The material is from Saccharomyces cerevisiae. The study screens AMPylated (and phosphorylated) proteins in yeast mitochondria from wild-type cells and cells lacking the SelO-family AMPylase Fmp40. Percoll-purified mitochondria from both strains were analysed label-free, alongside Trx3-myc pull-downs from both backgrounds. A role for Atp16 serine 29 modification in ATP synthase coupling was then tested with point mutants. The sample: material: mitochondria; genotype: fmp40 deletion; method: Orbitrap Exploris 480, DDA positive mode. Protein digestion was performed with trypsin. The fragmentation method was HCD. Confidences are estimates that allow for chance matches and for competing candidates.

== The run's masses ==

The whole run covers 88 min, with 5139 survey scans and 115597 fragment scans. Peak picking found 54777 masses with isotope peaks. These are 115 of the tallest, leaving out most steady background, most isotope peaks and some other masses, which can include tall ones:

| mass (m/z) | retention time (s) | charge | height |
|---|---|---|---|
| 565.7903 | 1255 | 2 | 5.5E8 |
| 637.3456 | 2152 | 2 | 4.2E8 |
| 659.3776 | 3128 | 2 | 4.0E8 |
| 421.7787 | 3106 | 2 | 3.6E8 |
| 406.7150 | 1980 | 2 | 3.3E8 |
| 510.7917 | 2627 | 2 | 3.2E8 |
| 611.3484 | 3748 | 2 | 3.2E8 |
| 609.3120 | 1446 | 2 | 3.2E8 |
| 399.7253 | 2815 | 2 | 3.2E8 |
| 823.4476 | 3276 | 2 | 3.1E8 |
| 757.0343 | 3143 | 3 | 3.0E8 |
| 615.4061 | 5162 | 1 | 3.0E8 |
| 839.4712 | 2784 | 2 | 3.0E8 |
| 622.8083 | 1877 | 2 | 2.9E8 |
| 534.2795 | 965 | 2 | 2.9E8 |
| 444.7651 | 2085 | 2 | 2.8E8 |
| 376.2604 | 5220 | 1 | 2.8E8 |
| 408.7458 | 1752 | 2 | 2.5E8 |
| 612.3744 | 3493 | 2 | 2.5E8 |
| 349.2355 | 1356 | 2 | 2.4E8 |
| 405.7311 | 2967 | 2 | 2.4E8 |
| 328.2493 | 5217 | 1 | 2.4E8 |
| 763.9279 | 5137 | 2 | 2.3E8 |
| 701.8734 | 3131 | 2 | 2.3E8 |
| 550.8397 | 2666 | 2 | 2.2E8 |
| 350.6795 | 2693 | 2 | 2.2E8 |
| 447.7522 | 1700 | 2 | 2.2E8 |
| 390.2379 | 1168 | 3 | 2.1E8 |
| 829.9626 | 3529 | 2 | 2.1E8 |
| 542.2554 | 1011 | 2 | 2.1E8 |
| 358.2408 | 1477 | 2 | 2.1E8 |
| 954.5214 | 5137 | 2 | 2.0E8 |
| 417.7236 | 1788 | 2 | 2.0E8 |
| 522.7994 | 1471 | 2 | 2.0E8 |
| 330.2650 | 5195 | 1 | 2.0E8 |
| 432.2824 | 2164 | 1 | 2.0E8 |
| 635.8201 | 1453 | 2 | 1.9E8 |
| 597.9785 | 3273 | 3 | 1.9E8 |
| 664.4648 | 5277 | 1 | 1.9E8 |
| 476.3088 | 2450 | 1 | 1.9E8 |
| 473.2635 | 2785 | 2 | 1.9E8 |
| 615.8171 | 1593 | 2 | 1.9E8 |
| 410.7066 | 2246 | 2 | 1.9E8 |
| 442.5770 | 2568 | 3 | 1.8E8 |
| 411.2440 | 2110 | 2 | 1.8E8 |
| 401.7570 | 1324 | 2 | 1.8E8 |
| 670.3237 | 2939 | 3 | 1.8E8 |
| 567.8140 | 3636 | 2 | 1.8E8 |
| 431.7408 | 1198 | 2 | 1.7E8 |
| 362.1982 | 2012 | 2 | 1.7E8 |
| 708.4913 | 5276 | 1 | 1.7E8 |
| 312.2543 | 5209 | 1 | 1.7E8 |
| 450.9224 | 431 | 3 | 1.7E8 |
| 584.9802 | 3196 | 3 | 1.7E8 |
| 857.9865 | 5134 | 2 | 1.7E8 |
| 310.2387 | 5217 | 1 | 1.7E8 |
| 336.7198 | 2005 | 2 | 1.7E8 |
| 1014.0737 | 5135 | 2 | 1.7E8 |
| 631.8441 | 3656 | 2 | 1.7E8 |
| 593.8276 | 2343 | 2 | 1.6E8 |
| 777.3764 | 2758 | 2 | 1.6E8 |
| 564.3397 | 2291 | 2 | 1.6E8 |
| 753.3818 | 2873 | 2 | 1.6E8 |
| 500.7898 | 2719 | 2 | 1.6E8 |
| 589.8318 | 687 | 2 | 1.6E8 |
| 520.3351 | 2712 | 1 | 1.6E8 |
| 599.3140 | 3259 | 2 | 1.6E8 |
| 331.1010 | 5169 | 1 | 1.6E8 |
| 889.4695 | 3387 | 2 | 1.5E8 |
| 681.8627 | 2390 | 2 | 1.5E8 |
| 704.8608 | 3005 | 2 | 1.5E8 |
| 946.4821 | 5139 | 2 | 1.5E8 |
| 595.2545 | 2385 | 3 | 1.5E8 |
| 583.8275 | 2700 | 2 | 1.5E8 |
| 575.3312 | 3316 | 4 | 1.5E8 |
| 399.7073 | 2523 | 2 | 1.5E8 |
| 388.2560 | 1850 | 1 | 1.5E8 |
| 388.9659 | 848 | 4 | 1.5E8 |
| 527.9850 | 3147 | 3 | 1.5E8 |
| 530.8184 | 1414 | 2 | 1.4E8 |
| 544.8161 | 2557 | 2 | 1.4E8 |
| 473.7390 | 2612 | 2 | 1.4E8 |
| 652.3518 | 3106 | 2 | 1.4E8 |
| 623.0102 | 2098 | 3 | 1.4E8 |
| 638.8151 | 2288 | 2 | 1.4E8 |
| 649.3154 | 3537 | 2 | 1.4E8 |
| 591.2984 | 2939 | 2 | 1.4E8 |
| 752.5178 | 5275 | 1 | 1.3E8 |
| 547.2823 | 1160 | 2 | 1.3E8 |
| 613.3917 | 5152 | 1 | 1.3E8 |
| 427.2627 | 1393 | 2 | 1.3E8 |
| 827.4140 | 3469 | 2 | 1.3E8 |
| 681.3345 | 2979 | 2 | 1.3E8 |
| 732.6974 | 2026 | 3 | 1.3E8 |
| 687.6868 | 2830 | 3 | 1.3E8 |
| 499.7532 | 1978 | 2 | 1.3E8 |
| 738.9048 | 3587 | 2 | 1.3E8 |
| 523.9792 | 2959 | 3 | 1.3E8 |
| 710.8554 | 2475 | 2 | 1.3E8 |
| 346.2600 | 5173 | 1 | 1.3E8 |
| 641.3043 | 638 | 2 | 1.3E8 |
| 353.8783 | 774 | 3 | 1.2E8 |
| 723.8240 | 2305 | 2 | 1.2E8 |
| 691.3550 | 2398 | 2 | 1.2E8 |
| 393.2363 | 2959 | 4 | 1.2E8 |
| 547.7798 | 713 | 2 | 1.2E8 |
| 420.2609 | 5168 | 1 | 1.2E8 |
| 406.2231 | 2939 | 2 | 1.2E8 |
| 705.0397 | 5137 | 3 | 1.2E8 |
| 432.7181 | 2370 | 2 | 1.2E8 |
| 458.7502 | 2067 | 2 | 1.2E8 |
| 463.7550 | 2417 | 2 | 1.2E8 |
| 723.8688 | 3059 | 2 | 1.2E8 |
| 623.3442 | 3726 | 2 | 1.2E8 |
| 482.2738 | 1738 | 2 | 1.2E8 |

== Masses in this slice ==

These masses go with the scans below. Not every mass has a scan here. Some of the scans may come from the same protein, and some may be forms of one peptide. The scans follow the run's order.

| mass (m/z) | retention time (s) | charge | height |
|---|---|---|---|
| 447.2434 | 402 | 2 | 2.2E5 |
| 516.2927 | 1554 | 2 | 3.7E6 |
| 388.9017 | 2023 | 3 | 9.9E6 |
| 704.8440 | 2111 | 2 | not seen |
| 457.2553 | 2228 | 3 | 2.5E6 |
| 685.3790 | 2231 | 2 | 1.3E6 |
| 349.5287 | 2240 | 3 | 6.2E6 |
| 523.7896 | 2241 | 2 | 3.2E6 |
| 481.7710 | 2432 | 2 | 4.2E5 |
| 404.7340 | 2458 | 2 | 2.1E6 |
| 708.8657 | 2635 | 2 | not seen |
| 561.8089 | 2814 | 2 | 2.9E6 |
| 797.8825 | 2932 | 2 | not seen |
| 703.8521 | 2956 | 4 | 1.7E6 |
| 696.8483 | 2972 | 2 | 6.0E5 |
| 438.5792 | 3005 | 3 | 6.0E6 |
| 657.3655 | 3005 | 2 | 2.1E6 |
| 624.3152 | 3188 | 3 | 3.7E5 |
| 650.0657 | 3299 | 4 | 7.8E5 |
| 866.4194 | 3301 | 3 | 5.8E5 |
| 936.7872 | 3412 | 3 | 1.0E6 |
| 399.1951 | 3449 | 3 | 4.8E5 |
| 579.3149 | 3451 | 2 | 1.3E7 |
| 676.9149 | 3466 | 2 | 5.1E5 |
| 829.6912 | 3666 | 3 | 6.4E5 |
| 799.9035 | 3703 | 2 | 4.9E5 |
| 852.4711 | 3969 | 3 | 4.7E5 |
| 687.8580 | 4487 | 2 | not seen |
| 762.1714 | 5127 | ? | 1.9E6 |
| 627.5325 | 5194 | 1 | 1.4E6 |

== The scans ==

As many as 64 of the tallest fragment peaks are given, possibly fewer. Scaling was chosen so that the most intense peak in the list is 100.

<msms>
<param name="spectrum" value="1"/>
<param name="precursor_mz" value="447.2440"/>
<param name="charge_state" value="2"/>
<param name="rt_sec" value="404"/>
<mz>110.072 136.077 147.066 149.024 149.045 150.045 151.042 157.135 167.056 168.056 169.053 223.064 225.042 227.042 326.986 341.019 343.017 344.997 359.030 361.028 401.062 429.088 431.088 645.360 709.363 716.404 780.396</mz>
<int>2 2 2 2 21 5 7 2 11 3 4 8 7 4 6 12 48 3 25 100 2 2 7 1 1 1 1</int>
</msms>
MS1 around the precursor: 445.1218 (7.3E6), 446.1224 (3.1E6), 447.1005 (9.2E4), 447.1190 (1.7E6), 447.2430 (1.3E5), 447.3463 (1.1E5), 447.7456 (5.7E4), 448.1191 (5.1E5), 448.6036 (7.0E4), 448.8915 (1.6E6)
Candidates:
  IASSQIM(+15.99)K [high, 90%]
Identified fragments: 157.135: a2+, 645.360: y6-CH4SO+, 709.363: y6+, 780.396: y7+

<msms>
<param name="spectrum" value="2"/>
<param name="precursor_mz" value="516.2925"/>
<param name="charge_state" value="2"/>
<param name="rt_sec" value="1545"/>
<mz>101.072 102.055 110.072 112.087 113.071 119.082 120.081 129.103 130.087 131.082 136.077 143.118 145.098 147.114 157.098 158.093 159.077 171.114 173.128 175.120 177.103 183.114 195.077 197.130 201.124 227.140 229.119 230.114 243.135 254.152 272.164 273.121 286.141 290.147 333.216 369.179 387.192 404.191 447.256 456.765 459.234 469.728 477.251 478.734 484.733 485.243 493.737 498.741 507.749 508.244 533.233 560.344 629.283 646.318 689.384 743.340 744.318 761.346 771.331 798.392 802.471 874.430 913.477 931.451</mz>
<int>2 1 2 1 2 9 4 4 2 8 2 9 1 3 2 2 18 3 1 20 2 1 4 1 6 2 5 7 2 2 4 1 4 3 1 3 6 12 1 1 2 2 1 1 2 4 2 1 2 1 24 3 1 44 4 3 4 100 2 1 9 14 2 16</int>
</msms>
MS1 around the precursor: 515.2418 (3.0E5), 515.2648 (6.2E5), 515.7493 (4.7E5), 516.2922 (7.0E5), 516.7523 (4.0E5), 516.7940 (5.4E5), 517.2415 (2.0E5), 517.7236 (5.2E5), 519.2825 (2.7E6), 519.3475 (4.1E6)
Candidates:
  TQLELNSVK [high, 90%]
Identified fragments: 101.072: imm(Q), 102.055: imm(E), 129.103: y1-H2O+, 130.087: y1-NH3+, 147.114: y1+, 230.114: b2+, 272.164: y5-NH3++, 333.216: y3+, 447.256: y4+, 456.765: y8-H2O++, 560.344: y5+, 689.384: y6+, 802.471: y7+

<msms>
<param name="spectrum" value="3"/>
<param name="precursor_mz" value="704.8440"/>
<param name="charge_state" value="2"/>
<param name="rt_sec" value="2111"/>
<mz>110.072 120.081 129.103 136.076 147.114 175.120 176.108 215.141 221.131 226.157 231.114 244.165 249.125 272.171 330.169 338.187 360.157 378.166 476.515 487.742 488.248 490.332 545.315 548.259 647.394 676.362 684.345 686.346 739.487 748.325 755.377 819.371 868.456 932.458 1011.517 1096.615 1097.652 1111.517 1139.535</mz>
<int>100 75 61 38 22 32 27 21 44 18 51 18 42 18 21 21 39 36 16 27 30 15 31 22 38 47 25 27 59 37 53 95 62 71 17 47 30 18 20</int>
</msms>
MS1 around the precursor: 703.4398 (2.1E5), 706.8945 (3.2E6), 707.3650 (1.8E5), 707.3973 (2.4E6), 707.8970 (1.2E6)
Candidates:
  FTEVLAAEM(+15.99)EPR [very high, 99%]
Identified fragments: 120.081: imm(F), 175.120: y1+, 221.131: a2+, 231.114: b2-H2O+, 249.125: b2+, 272.171: y2+, 330.169: int. TEV, 360.157: b3-H2O+, 378.166: b3+, 548.259: y4+, 748.325: y6+, 755.377: y7-CH4SO+, 819.371: y7+, 868.456: y8-CH4SO+, 932.458: y8+

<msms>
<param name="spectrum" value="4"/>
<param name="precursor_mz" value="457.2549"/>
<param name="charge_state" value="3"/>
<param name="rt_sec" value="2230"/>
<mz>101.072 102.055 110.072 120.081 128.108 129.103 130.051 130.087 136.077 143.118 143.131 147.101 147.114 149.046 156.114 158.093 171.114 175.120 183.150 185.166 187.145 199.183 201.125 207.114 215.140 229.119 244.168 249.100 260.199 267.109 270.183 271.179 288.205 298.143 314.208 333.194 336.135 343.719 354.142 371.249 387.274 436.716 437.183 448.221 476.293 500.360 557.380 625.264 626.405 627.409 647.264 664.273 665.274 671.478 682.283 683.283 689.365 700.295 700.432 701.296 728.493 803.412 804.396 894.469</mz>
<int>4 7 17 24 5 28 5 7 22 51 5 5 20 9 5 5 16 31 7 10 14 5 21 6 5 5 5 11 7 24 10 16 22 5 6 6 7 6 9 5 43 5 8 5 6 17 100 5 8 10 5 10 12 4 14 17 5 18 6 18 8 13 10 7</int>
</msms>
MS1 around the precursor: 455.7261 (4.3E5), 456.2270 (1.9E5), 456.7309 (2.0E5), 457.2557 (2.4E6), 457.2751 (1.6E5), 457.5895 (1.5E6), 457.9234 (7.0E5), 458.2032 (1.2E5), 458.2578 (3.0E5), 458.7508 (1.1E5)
Candidates:
  EHSTSTGIGLVLR [very high, 99%]
Identified fragments: 102.055: a1+, 110.072: imm(H), 143.118: int. GI-CO, 158.093: y1-NH3+, 171.114: int. GI, 175.120: y1+, 249.100: b2-H2O+, 267.109: b2+, 270.183: int. GLV, 271.179: y2-NH3+, 288.205: y2+, 336.135: b3-H2O+, 354.142: b3+, 387.274: y3+, 437.183: b4-H2O+, 500.360: y4+, 557.380: y5+, 625.264: b6-H2O+, 682.283: b7-H2O+, 700.295: b7+

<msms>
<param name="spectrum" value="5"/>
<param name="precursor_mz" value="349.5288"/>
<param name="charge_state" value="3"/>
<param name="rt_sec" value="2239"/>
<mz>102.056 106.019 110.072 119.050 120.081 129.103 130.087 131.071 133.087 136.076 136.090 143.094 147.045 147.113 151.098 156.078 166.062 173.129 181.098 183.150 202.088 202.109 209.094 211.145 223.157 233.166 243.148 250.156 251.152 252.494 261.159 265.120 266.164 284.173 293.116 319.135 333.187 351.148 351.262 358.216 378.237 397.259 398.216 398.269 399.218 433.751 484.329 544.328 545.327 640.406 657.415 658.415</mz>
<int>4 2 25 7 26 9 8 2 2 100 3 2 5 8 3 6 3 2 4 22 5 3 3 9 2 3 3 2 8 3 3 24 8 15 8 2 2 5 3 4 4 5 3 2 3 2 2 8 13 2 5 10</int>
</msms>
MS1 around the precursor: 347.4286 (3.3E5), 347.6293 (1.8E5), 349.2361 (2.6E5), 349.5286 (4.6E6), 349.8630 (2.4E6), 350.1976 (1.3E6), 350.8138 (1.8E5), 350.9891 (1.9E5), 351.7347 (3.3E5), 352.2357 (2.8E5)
Candidates:
  YEPLFLHK [very high, 99%]
Identified fragments: 102.056: imm(E), 110.072: imm(H), 120.081: imm(F), 129.103: y1-H2O+, 130.087: y1-NH3+, 136.076: imm(Y), 147.113: y1+, 183.150: int. PL-CO, 211.145: int. PL, 223.157: int. LH-CO, 251.152: int. LH, 265.120: a2+, 266.164: y2-H2O+, 284.173: y2+, 293.116: b2+, 358.216: int. PLF, 397.259: y3+, 433.751: y7-NH3++, 544.328: y4+, 657.415: y5+

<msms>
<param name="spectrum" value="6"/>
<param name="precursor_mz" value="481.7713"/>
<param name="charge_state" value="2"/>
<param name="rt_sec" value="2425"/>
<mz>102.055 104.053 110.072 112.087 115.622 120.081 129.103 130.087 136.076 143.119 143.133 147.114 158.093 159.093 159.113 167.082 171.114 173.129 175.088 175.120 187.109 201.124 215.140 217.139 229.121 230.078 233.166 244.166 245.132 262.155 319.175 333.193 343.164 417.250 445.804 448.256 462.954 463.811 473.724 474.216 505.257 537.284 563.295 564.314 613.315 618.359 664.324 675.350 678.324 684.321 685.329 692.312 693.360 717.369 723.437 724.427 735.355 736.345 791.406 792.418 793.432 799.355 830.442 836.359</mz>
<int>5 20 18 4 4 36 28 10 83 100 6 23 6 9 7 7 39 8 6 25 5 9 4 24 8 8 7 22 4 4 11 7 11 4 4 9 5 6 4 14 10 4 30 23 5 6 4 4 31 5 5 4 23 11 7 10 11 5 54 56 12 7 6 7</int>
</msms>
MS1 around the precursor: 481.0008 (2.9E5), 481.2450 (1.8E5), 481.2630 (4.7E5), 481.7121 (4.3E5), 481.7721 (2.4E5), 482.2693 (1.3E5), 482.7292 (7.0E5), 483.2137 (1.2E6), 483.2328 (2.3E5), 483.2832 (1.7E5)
Candidates:
  AVVEFIER [very high, 98%]
Identified fragments: 102.055: imm(E), 112.087: imm(R-NH3), 120.081: imm(F), 143.119: a2+, 158.093: y1-NH3+, 171.114: b2+, 175.120: y1+, 417.250: y3+, 564.314: y4+, 675.350: y5-H2O+, 693.360: y5+, 792.418: y6+

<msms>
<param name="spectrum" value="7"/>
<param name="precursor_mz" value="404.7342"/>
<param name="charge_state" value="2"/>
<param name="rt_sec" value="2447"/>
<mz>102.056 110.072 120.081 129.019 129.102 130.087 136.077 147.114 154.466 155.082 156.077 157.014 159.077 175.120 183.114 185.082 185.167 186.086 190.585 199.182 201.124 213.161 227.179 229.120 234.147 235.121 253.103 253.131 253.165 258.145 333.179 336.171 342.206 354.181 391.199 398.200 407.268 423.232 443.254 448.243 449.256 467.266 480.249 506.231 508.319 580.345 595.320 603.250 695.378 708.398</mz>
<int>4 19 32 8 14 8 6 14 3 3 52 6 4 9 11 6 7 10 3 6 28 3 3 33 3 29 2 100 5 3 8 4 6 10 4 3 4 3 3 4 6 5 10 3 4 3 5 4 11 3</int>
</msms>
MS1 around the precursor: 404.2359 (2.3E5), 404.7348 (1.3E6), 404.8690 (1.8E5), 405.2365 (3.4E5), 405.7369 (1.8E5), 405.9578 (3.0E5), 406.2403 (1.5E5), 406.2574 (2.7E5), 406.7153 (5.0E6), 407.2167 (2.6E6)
Candidates:
  IDLLTPH [very high, 99%]
Identified fragments: 110.072: imm(H), 156.077: y1+, 199.182: int. LL-CO, 201.124: a2+, 227.179: int. LL, 229.120: b2+, 235.121: y2-H2O+, 253.131: y2+, 336.171: y3-H2O+, 342.206: b3+, 354.181: y3+, 443.254: int. DLLT, 449.256: y4-H2O+, 467.266: y4+, 580.345: y5+, 695.378: y6+

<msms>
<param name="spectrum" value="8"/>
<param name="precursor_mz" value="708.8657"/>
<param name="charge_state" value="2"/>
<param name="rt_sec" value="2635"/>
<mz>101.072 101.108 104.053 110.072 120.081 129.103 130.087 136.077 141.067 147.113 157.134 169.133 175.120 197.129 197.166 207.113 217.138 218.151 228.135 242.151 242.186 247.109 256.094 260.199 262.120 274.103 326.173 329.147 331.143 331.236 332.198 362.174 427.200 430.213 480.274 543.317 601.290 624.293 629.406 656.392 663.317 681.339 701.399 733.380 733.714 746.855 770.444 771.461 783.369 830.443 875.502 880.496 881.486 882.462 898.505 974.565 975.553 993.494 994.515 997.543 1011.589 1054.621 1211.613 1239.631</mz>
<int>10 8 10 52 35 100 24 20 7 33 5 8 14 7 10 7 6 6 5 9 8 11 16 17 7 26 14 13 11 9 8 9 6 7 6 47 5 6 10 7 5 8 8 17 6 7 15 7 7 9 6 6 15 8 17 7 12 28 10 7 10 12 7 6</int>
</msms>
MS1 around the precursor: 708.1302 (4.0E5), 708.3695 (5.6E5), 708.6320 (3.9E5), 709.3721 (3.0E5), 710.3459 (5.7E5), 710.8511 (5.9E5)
Candidates:
  GTDMIQNLPVEAK picked at isotope +1 [very high, 99%]
Identified fragments: 101.072: imm(Q), 101.108: imm(K), 104.053: imm(M), 129.103: y1-H2O+, 130.087: y1-NH3+, 141.067: b2-H2O+, 147.113: y1+, 218.151: y2+, 256.094: b3-H2O+, 274.103: b3+, 326.173: int. PVE, 543.317: y5+, 656.392: y6+, 770.444: y7+, 880.496: y8-H2O+, 881.486: y8-NH3+, 898.505: y8+, 1011.589: y9+, 1239.631: y11-H2O+

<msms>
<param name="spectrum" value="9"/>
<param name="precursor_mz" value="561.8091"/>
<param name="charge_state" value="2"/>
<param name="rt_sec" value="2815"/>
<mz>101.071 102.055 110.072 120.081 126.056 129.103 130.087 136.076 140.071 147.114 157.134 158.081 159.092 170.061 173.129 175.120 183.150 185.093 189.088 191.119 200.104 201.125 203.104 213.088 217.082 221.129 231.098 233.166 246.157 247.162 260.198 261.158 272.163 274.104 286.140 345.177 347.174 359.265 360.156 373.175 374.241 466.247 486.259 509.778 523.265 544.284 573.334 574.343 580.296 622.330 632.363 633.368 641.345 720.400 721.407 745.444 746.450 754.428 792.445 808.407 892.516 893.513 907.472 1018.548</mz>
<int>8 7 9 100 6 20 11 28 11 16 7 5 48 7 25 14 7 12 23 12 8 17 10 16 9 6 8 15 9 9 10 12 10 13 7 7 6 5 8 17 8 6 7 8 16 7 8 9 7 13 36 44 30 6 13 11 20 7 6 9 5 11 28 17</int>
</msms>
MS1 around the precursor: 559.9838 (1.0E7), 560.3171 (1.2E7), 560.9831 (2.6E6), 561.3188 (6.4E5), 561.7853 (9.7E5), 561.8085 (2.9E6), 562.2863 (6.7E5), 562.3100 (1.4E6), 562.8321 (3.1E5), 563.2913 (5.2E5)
Candidates:
  ETFISADVIK [very high, 99%]
Identified fragments: 102.055: a1+, 120.081: imm(F), 129.103: y1-H2O+, 130.087: y1-NH3+, 147.114: y1+, 203.104: a2+, 213.088: b2-H2O+, 231.098: b2+, 260.198: y2+, 272.163: int. ISA, 274.104: int. SAD, 286.140: int. ADV, 359.265: y3+, 360.156: b3-H2O+, 373.175: int. SADV, 632.363: y6+, 745.444: y7+, 892.516: y8+

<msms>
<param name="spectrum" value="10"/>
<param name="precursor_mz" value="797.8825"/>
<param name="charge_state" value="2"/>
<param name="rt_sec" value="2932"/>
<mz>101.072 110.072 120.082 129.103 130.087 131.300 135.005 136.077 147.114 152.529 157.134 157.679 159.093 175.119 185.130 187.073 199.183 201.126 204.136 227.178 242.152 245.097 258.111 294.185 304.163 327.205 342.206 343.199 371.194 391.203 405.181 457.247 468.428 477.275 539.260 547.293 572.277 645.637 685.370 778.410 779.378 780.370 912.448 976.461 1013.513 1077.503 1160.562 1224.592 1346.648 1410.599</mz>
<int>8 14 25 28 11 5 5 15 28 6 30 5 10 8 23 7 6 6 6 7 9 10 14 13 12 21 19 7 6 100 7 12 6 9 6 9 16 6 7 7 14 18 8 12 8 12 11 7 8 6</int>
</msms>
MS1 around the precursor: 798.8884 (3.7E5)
Candidates:
  IAGEFTNWEGVPM(+15.99)K [very high, 99%]
Identified fragments: 120.082: imm(F), 129.103: y1-H2O+, 130.087: y1-NH3+, 147.114: y1+, 157.134: a2+, 159.093: imm(W), 185.130: b2+, 187.073: int. GE, 242.152: b3+, 245.097: int. PM(+15.99), 258.111: int. AGE, 327.205: y3-CH4SO+, 343.199: a4+, 371.194: b4+, 391.203: y3+, 405.181: int. AGEF, 539.260: y9++, 547.293: y5+, 976.461: y8+, 1013.513: y9-CH4SO+, 1077.503: y9+, 1224.592: y10+, 1346.648: y12-CH4SO+

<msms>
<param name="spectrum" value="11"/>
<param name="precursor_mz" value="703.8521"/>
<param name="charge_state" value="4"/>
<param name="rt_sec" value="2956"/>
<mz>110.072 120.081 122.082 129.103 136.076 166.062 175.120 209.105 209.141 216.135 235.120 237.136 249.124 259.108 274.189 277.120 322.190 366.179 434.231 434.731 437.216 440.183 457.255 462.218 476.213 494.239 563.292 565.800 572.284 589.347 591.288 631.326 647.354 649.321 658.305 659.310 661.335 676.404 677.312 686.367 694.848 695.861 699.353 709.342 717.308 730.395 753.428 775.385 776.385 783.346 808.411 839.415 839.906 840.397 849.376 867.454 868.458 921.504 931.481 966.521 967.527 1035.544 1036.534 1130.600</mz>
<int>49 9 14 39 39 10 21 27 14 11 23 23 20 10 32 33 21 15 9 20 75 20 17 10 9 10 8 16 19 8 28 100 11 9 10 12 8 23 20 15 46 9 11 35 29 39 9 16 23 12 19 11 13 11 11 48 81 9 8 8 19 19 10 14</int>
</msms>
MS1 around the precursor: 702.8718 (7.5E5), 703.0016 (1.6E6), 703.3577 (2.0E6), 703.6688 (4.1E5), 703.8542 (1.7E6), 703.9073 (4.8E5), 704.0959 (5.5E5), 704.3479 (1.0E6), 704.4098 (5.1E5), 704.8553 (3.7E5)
Candidates:
  SKEQEDPHAIAEDDIVNIVHDAPNR [high, 90%]
Identified fragments: 110.072: imm(H), 175.120: y1+, 216.135: b2+, 322.190: int. HAI, 457.255: y4+, 476.213: b8++, 572.284: y5+, 659.310: b12-H2O++, 699.353: y19+++, 709.342: y6+, 717.308: b6+, 783.346: b14++, 808.411: y7+, 839.415: y15++, 921.504: y8+, 931.481: y17++, 1035.544: y9+

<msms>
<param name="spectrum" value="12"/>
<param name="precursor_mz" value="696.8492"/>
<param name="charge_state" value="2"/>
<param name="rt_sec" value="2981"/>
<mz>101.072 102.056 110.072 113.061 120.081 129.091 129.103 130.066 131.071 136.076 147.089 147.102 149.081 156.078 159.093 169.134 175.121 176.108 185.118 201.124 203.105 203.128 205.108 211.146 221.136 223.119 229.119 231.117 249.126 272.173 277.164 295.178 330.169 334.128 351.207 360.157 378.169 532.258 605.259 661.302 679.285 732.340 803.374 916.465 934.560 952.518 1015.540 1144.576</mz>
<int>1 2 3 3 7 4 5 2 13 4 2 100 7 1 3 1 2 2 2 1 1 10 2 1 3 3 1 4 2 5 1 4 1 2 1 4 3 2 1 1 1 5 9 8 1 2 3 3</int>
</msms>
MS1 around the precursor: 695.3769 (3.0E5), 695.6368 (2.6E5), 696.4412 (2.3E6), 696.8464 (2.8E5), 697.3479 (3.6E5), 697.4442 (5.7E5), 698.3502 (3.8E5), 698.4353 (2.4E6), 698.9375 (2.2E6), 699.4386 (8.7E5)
Relative to scan 3, this peptide measures about 15.99 Da lighter. The peaks in common include that scan's b2+, b3+, y1+ and y2+. Shifted by that mass: that scan's y4+ to 532.258, y6+ to 732.340, y7+ to 803.374, y8+ to 916.465.
Candidates:
  FTEVLAAEMEPR [very high, 99%]
Identified fragments: 102.056: imm(E), 120.081: imm(F), 175.121: y1+, 231.117: b2-H2O+, 249.126: b2+, 272.173: y2+, 330.169: int. TEV, 360.157: b3-H2O+, 378.169: b3+, 532.258: y4+, 661.302: y5+, 732.340: y6+, 803.374: y7+, 916.465: y8+, 1015.540: y9+, 1144.576: y10+

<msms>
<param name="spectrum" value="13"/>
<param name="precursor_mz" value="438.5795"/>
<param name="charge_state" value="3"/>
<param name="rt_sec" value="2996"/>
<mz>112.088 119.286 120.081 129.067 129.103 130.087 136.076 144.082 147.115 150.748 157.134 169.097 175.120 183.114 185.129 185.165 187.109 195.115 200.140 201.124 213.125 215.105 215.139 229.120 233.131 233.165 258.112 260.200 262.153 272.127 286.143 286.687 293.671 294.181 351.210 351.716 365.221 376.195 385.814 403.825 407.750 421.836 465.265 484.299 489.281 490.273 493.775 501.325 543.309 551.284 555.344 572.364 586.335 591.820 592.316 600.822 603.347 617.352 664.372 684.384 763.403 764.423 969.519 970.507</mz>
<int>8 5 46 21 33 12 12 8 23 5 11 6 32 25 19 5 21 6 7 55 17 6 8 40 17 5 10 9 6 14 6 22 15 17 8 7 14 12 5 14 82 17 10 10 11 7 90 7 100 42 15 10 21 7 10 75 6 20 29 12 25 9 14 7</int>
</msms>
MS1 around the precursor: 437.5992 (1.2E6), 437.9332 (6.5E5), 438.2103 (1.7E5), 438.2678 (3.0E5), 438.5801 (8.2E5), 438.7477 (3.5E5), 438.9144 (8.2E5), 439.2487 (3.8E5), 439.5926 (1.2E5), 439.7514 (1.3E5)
Candidates:
  LDVGDLEAGLRR [very high, 99%]
Identified fragments: 112.088: imm(R-NH3), 129.067: int. AG, 175.120: y1+, 187.109: int. DV-CO, 201.124: a2+, 215.105: int. DV, 229.120: b2+, 258.112: int. EAG, 272.127: int. DVG, 286.143: int. GDL, 286.687: y5++, 351.210: y6++, 407.750: y7++, 465.265: y8++, 484.299: y4-NH3+, 493.775: y9++, 501.325: y4+, 543.309: y10++, 555.344: y5-NH3+, 572.364: y5+, 591.820: y11-H2O++, 600.822: y11++, 684.384: y6-NH3+, 969.519: y9-NH3+

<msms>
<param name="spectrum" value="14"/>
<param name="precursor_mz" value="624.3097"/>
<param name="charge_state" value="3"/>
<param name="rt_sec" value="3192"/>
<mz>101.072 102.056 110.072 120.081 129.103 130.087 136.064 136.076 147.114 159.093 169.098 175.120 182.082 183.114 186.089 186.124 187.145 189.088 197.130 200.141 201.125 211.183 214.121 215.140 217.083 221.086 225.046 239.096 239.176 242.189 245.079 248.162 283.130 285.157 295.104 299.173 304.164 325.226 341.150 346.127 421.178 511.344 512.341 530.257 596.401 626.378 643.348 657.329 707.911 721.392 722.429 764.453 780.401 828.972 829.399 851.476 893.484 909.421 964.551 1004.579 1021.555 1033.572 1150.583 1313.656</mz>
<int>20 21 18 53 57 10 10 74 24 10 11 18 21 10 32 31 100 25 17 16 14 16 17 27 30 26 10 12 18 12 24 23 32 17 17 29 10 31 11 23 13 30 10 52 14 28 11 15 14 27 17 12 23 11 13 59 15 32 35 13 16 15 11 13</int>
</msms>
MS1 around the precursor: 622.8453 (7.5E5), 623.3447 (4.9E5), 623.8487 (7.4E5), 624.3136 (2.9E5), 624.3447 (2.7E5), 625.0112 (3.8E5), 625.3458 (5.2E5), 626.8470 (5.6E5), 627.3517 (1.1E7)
Candidates:
  TLDEVYEQIHIPEER [high, 90%]
Identified fragments: 101.072: imm(Q), 102.056: imm(E), 110.072: imm(H), 136.076: imm(Y), 175.120: y1+, 187.145: a2+, 197.130: b2-H2O+, 215.140: b2+, 304.164: y2+, 530.257: y4+, 643.348: y5+, 657.329: y10++, 780.401: y6+, 893.484: y7+, 1021.555: y8+, 1150.583: y9+, 1313.656: y10+

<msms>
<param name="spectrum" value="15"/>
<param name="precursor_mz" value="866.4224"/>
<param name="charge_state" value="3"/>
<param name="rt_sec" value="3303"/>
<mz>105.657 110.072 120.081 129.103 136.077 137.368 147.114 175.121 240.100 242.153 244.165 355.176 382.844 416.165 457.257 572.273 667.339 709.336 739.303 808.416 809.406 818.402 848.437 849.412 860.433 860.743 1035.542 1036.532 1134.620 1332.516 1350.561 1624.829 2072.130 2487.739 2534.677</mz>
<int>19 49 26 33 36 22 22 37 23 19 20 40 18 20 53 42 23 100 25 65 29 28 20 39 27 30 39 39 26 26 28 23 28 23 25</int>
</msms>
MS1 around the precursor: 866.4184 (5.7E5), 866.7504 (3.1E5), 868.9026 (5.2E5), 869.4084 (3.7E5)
Relative to scan 11, this peptide measures about 215.13 Da lighter. The peaks in common include scan 11's y1+, y4+, y5+, y6+, y7+ and y9+.
Candidates:
  EQEDPHAIAEDDIVNIVHDAPNR [high, 90%]
Identified fragments: 110.072: imm(H), 175.121: y1+, 240.100: b2-H2O+, 355.176: y6++, 457.257: y4+, 572.273: y5+, 709.336: y6+, 808.416: y7+, 860.743: parent-NH3+++, 1035.542: y9+, 1134.620: y10+, 1350.561: b12+

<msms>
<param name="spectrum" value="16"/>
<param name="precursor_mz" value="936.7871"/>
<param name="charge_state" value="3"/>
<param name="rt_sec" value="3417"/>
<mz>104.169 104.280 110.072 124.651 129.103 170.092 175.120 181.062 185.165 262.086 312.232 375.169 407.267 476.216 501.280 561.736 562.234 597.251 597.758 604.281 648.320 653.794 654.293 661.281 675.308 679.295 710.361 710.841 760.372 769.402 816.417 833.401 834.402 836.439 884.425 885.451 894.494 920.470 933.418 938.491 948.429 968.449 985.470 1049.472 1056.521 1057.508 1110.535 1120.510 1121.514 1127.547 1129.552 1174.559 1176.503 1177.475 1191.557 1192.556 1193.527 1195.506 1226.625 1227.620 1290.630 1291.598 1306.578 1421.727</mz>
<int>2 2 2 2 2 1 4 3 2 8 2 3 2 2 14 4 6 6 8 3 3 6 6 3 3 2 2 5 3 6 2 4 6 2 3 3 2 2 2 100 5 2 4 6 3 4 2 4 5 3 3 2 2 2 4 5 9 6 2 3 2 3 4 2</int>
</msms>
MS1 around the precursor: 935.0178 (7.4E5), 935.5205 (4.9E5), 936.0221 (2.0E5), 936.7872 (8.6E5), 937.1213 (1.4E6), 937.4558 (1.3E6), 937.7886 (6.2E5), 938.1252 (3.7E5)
Candidates: not identified

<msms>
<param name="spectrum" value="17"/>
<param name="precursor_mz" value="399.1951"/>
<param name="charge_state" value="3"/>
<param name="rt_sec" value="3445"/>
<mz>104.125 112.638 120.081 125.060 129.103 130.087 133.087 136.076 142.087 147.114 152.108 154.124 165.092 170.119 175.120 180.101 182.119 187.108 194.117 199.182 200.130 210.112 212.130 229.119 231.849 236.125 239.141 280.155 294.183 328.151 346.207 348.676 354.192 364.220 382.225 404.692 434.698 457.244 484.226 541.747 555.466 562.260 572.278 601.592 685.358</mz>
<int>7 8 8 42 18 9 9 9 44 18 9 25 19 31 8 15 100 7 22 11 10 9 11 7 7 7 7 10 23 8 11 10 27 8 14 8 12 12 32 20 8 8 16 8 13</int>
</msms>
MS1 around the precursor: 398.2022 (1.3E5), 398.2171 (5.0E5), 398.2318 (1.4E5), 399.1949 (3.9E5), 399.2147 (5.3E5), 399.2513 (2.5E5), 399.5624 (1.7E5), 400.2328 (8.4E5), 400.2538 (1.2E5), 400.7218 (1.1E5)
Candidates:
  LDVGDLEAGLR, carrying a calcium ion in place of two protons (+37.947 Da) at an undetermined site [low, 40%]
Identified fragments: 175.120: y1+, 229.119: b2+, 348.676: y6++, 434.698: y8++, 484.226: y9++, 541.747: y10++

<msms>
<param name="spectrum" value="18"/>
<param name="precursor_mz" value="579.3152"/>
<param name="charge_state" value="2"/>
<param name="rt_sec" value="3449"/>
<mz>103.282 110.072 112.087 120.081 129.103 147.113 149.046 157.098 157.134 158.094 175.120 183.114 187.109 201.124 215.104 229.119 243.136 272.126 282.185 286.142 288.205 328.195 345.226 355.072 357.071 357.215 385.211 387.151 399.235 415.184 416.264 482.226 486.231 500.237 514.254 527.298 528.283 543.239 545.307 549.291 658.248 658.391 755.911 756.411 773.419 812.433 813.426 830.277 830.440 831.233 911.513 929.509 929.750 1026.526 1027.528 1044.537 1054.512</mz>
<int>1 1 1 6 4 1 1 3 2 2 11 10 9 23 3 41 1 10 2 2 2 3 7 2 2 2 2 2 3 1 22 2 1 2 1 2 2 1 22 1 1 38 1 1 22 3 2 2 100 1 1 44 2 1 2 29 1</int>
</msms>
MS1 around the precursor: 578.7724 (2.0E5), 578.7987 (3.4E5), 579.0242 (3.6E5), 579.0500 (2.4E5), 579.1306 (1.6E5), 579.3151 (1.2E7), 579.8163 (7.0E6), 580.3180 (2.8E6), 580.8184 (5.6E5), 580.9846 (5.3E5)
Against scan 13, the neutral mass is about 156.10 Da lighter. The peaks in common include scan 13's b2+ and y1+. Shifted by that mass: scan 13's y4+ to 345.226 (y3+ here), y5+ to 416.264 (y4+ here).
Candidates:
  LDVGDLEAGLR [very high, 99%]
Identified fragments: 112.087: imm(R-NH3), 129.103: int. VG-CO, 157.098: int. VG, 158.094: y1-NH3+, 175.120: y1+, 187.109: int. DV-CO, 201.124: a2+, 215.104: int. DV, 229.119: b2+, 243.136: int. LE, 272.126: int. DVG, 286.142: int. GDL, 288.205: y2+, 345.226: y3+, 357.215: a4+, 385.211: b4+, 387.151: int. DVGD, 399.235: y4-NH3+, 415.184: int. GDLE, 416.264: y4+, 482.226: b5-H2O+, 500.237: b5+, 514.254: y10-NH3++, 527.298: y5-H2O+, 528.283: y5-NH3+, 545.307: y5+, 658.391: y6+, 773.419: y7+, 812.433: y8-H2O+, 830.440: y8+, 929.509: y9+, 1026.526: y10-H2O+, 1044.537: y10+

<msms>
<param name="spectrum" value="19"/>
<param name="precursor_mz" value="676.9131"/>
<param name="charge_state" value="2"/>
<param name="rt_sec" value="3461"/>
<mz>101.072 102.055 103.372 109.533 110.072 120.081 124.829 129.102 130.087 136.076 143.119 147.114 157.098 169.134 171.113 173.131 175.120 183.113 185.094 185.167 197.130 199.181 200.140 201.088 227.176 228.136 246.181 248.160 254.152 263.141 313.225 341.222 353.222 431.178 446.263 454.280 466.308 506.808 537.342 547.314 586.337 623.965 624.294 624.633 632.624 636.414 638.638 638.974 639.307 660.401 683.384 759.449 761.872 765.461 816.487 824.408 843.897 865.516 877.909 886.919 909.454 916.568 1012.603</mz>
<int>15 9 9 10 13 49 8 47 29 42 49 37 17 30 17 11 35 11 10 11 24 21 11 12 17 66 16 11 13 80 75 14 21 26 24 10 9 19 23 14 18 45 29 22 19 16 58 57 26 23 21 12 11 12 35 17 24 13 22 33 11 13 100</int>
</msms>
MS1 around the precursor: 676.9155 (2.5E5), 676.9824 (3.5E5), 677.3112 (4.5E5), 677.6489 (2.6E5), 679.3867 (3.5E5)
Candidates:
  LGGIPVGVIAVETK [very high, 99%]
Identified fragments: 102.055: imm(E), 129.102: y1-H2O+, 130.087: y1-NH3+, 143.119: a2+, 147.114: y1+, 171.113: b2+, 200.140: a3+, 228.136: b3+, 248.160: y2+, 254.152: int. PVG, 313.225: a4+, 341.222: b4+, 353.222: int. PVGV, 466.308: int. PVGVI, 506.808: y10++, 537.342: b6+, 547.314: y5+, 660.401: y6+, 816.487: y8+, 1012.603: y10+

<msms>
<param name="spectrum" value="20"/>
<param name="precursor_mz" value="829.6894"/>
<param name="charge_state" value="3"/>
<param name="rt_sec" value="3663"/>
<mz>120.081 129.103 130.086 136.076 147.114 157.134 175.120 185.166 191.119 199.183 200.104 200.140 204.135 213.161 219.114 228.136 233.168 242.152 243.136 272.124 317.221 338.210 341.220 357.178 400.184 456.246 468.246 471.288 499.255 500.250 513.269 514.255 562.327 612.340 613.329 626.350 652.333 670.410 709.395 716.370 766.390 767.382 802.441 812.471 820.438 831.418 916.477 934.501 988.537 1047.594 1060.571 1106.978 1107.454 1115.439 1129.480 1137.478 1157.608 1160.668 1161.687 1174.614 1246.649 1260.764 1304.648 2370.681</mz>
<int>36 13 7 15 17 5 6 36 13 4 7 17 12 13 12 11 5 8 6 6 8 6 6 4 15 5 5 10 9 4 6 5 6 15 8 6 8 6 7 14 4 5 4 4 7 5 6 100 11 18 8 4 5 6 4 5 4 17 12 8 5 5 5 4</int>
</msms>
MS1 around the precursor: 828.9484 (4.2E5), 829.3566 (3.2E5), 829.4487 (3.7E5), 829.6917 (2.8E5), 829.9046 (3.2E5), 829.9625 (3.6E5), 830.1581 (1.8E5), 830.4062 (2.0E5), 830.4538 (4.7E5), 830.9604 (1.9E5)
Candidates: no confident match

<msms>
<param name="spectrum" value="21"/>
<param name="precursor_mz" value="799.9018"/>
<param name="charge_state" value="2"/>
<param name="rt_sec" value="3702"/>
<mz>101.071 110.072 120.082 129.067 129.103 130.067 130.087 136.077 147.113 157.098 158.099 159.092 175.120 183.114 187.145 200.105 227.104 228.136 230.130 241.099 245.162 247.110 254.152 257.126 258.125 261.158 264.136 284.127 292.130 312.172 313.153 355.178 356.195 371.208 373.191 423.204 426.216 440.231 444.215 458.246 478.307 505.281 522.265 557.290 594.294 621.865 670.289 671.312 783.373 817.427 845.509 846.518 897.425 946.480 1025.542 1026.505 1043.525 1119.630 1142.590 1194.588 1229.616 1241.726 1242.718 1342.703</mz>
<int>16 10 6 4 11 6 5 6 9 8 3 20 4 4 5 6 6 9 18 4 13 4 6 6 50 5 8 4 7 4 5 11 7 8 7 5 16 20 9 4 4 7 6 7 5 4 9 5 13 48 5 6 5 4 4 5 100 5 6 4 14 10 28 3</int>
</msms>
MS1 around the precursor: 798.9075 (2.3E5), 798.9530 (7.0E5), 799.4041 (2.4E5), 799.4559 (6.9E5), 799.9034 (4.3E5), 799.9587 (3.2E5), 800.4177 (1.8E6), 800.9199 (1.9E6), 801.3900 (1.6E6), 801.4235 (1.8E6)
Candidates:
  QYIMQDNDIALFK [high, 90%]
Identified fragments: 101.071: a1+, 120.082: imm(F), 129.103: y1-H2O+, 130.087: y1-NH3+, 136.077: imm(Y), 147.113: y1+, 264.136: a2+, 292.130: b2+, 478.307: y4+, 1194.588: y10+
Another precursor seems to contribute: WAISVPEPSQMINK/2 at m/z 800.42, with 258.125: b2+, 261.158: y2+, 371.208: b3+, 505.281: y4+, 817.427: y7+, 1043.525: y9+, 1142.590: y10+, 1229.616: y11+, 1342.703: y12+

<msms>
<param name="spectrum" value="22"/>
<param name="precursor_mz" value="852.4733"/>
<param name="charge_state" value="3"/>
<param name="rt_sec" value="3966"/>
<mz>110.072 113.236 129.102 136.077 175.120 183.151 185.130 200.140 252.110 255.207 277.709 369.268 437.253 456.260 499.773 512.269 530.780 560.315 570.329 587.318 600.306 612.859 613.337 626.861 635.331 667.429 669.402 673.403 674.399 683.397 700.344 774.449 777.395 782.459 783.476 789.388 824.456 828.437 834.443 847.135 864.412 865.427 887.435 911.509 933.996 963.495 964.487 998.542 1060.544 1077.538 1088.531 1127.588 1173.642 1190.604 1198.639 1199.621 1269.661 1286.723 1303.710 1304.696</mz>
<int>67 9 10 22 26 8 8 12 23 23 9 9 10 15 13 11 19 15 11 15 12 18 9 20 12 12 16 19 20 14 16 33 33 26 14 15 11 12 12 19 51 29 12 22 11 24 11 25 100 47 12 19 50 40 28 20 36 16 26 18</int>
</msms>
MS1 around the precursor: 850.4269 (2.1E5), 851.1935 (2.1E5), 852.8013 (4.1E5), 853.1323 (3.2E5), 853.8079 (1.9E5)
Candidates:
  HNFLTSKPTLILLNVSPQDYVR [very high, 99%]
Identified fragments: 110.072: imm(H), 136.077: imm(Y), 175.120: y1+, 252.110: b2+, 437.253: y3+, 512.269: b4+, 626.861: b11++, 674.399: b12-H2O++, 683.397: b12++, 700.344: b6+, 777.395: y6+, 828.437: b7+, 864.412: y7+, 963.495: y8+, 1077.538: y9+, 1190.604: y10+, 1303.710: y11+

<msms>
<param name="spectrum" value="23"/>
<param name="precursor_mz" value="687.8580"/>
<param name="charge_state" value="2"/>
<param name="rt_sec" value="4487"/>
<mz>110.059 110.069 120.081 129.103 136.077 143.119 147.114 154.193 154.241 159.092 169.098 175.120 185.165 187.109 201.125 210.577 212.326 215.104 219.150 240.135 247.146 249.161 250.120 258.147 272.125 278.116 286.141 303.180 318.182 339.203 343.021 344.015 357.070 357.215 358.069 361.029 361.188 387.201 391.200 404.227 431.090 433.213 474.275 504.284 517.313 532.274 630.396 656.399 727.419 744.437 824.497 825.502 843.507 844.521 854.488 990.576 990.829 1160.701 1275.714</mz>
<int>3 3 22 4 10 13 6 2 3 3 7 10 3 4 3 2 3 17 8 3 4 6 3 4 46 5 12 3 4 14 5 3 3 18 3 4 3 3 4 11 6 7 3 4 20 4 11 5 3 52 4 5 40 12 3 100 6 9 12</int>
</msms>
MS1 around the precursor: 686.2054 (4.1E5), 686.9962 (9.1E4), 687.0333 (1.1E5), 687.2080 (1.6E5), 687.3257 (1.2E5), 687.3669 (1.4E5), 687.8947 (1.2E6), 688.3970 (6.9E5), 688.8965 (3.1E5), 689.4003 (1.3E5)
Candidates:
  DVDSDVNVSRLR [very low, 35%]
Identified fragments: 175.120: y1+, 187.109: a2+, 215.104: b2+, 630.396: y5+, 727.419: y6-NH3+, 744.437: y6+, 825.502: y7-H2O+, 843.507: y7+

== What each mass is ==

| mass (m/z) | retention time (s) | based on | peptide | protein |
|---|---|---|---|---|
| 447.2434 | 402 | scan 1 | IASSQIM(+15.99)K | IMG1 |
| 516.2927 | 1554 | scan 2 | TQLELNSVK | SAM50 |
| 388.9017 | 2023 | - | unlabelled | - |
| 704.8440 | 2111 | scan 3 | FTEVLAAEM(+15.99)EPR | OAR1 |
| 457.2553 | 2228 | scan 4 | EHSTSTGIGLVLR | SAM50 |
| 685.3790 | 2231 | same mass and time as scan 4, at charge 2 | EHSTSTGIGLVLR | SAM50 |
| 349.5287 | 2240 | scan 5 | YEPLFLHK | SAM50 |
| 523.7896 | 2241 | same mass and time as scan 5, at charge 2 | YEPLFLHK | SAM50 |
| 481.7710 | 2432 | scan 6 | AVVEFIER | HFA1 |
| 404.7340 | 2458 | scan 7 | IDLLTPH | IMG1 |
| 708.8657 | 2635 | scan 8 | GTDMIQNLPVEAK picked at isotope +1 | OAR1 |
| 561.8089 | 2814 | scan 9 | ETFISADVIK | YLF2 |
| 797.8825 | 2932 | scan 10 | IAGEFTNWEGVPM(+15.99)K | UIP4 |
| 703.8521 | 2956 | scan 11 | SKEQEDPHAIAEDDIVNIVHDAPNR | FMP33 |
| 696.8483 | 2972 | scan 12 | FTEVLAAEMEPR | OAR1 |
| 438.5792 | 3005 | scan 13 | LDVGDLEAGLRR | IMG1 |
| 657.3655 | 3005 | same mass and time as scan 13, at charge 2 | LDVGDLEAGLRR | IMG1 |
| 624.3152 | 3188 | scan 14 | TLDEVYEQIHIPEER | HFA1 |
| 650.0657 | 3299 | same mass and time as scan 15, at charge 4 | EQEDPHAIAEDDIVNIVHDAPNR | FMP33 |
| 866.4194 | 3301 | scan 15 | EQEDPHAIAEDDIVNIVHDAPNR | FMP33 |
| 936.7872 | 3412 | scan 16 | unlabelled | - |
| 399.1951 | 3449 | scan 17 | LDVGDLEAGLR, carrying a calcium ion in place of two protons (+37.947 Da) at an undetermined site (only a guess) | IMG1, if the peptide is right |
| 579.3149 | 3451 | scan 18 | LDVGDLEAGLR | IMG1 |
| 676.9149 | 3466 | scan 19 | LGGIPVGVIAVETK | HFA1 |
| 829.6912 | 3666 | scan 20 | unlabelled | - |
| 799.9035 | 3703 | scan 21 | QYIMQDNDIALFK | YLF2 |
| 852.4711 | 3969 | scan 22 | HNFLTSKPTLILLNVSPQDYVR | YLF2 |
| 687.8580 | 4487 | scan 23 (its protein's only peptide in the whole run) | DVDSDVNVSRLR (only a guess) | SSM4, if the peptide is right (rests on one peptide) |
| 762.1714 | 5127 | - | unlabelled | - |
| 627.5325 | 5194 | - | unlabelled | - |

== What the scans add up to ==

- Scans 1, 7, 13 and 18: 4 peptides of Large ribosomal subunit protein bL19m (IMG1, P25626). These scans cover residues 35-42, 133-139 and 156-167 of its 169 residues. Scan 17 may belong here too.
- Scans 2, 4 and 5: 3 peptides of Sorting assembly machinery 50 kDa subunit (SAM50, P53969). These scans cover residues 216-223, 313-321 and 437-449 of its 484 residues.
- Scans 3, 8 and 12: 2 peptides of 3-oxoacyl-[acyl-carrier-protein] reductase (OAR1, P35731). These scans cover residues 208-219 and 233-245 of its 278 residues.
- Scans 6, 14 and 19: 3 peptides of Acetyl-CoA carboxylase, mitochondrial (HFA1, P32874). These scans cover residues 1246-1260, 1930-1943 and 2219-2226 of its 2273 residues.
- Scans 9, 21 and 22: 3 peptides of Obg-like ATPase homolog (YLF2, P38746). These scans cover residues 217-238, 348-357 and 385-397 of its 405 residues.
- Scans 11 and 15: 2 peptides of Mitochondrial membrane protein FMP33 (FMP33, P46998). These scans cover residues 61-85 of its 180 residues.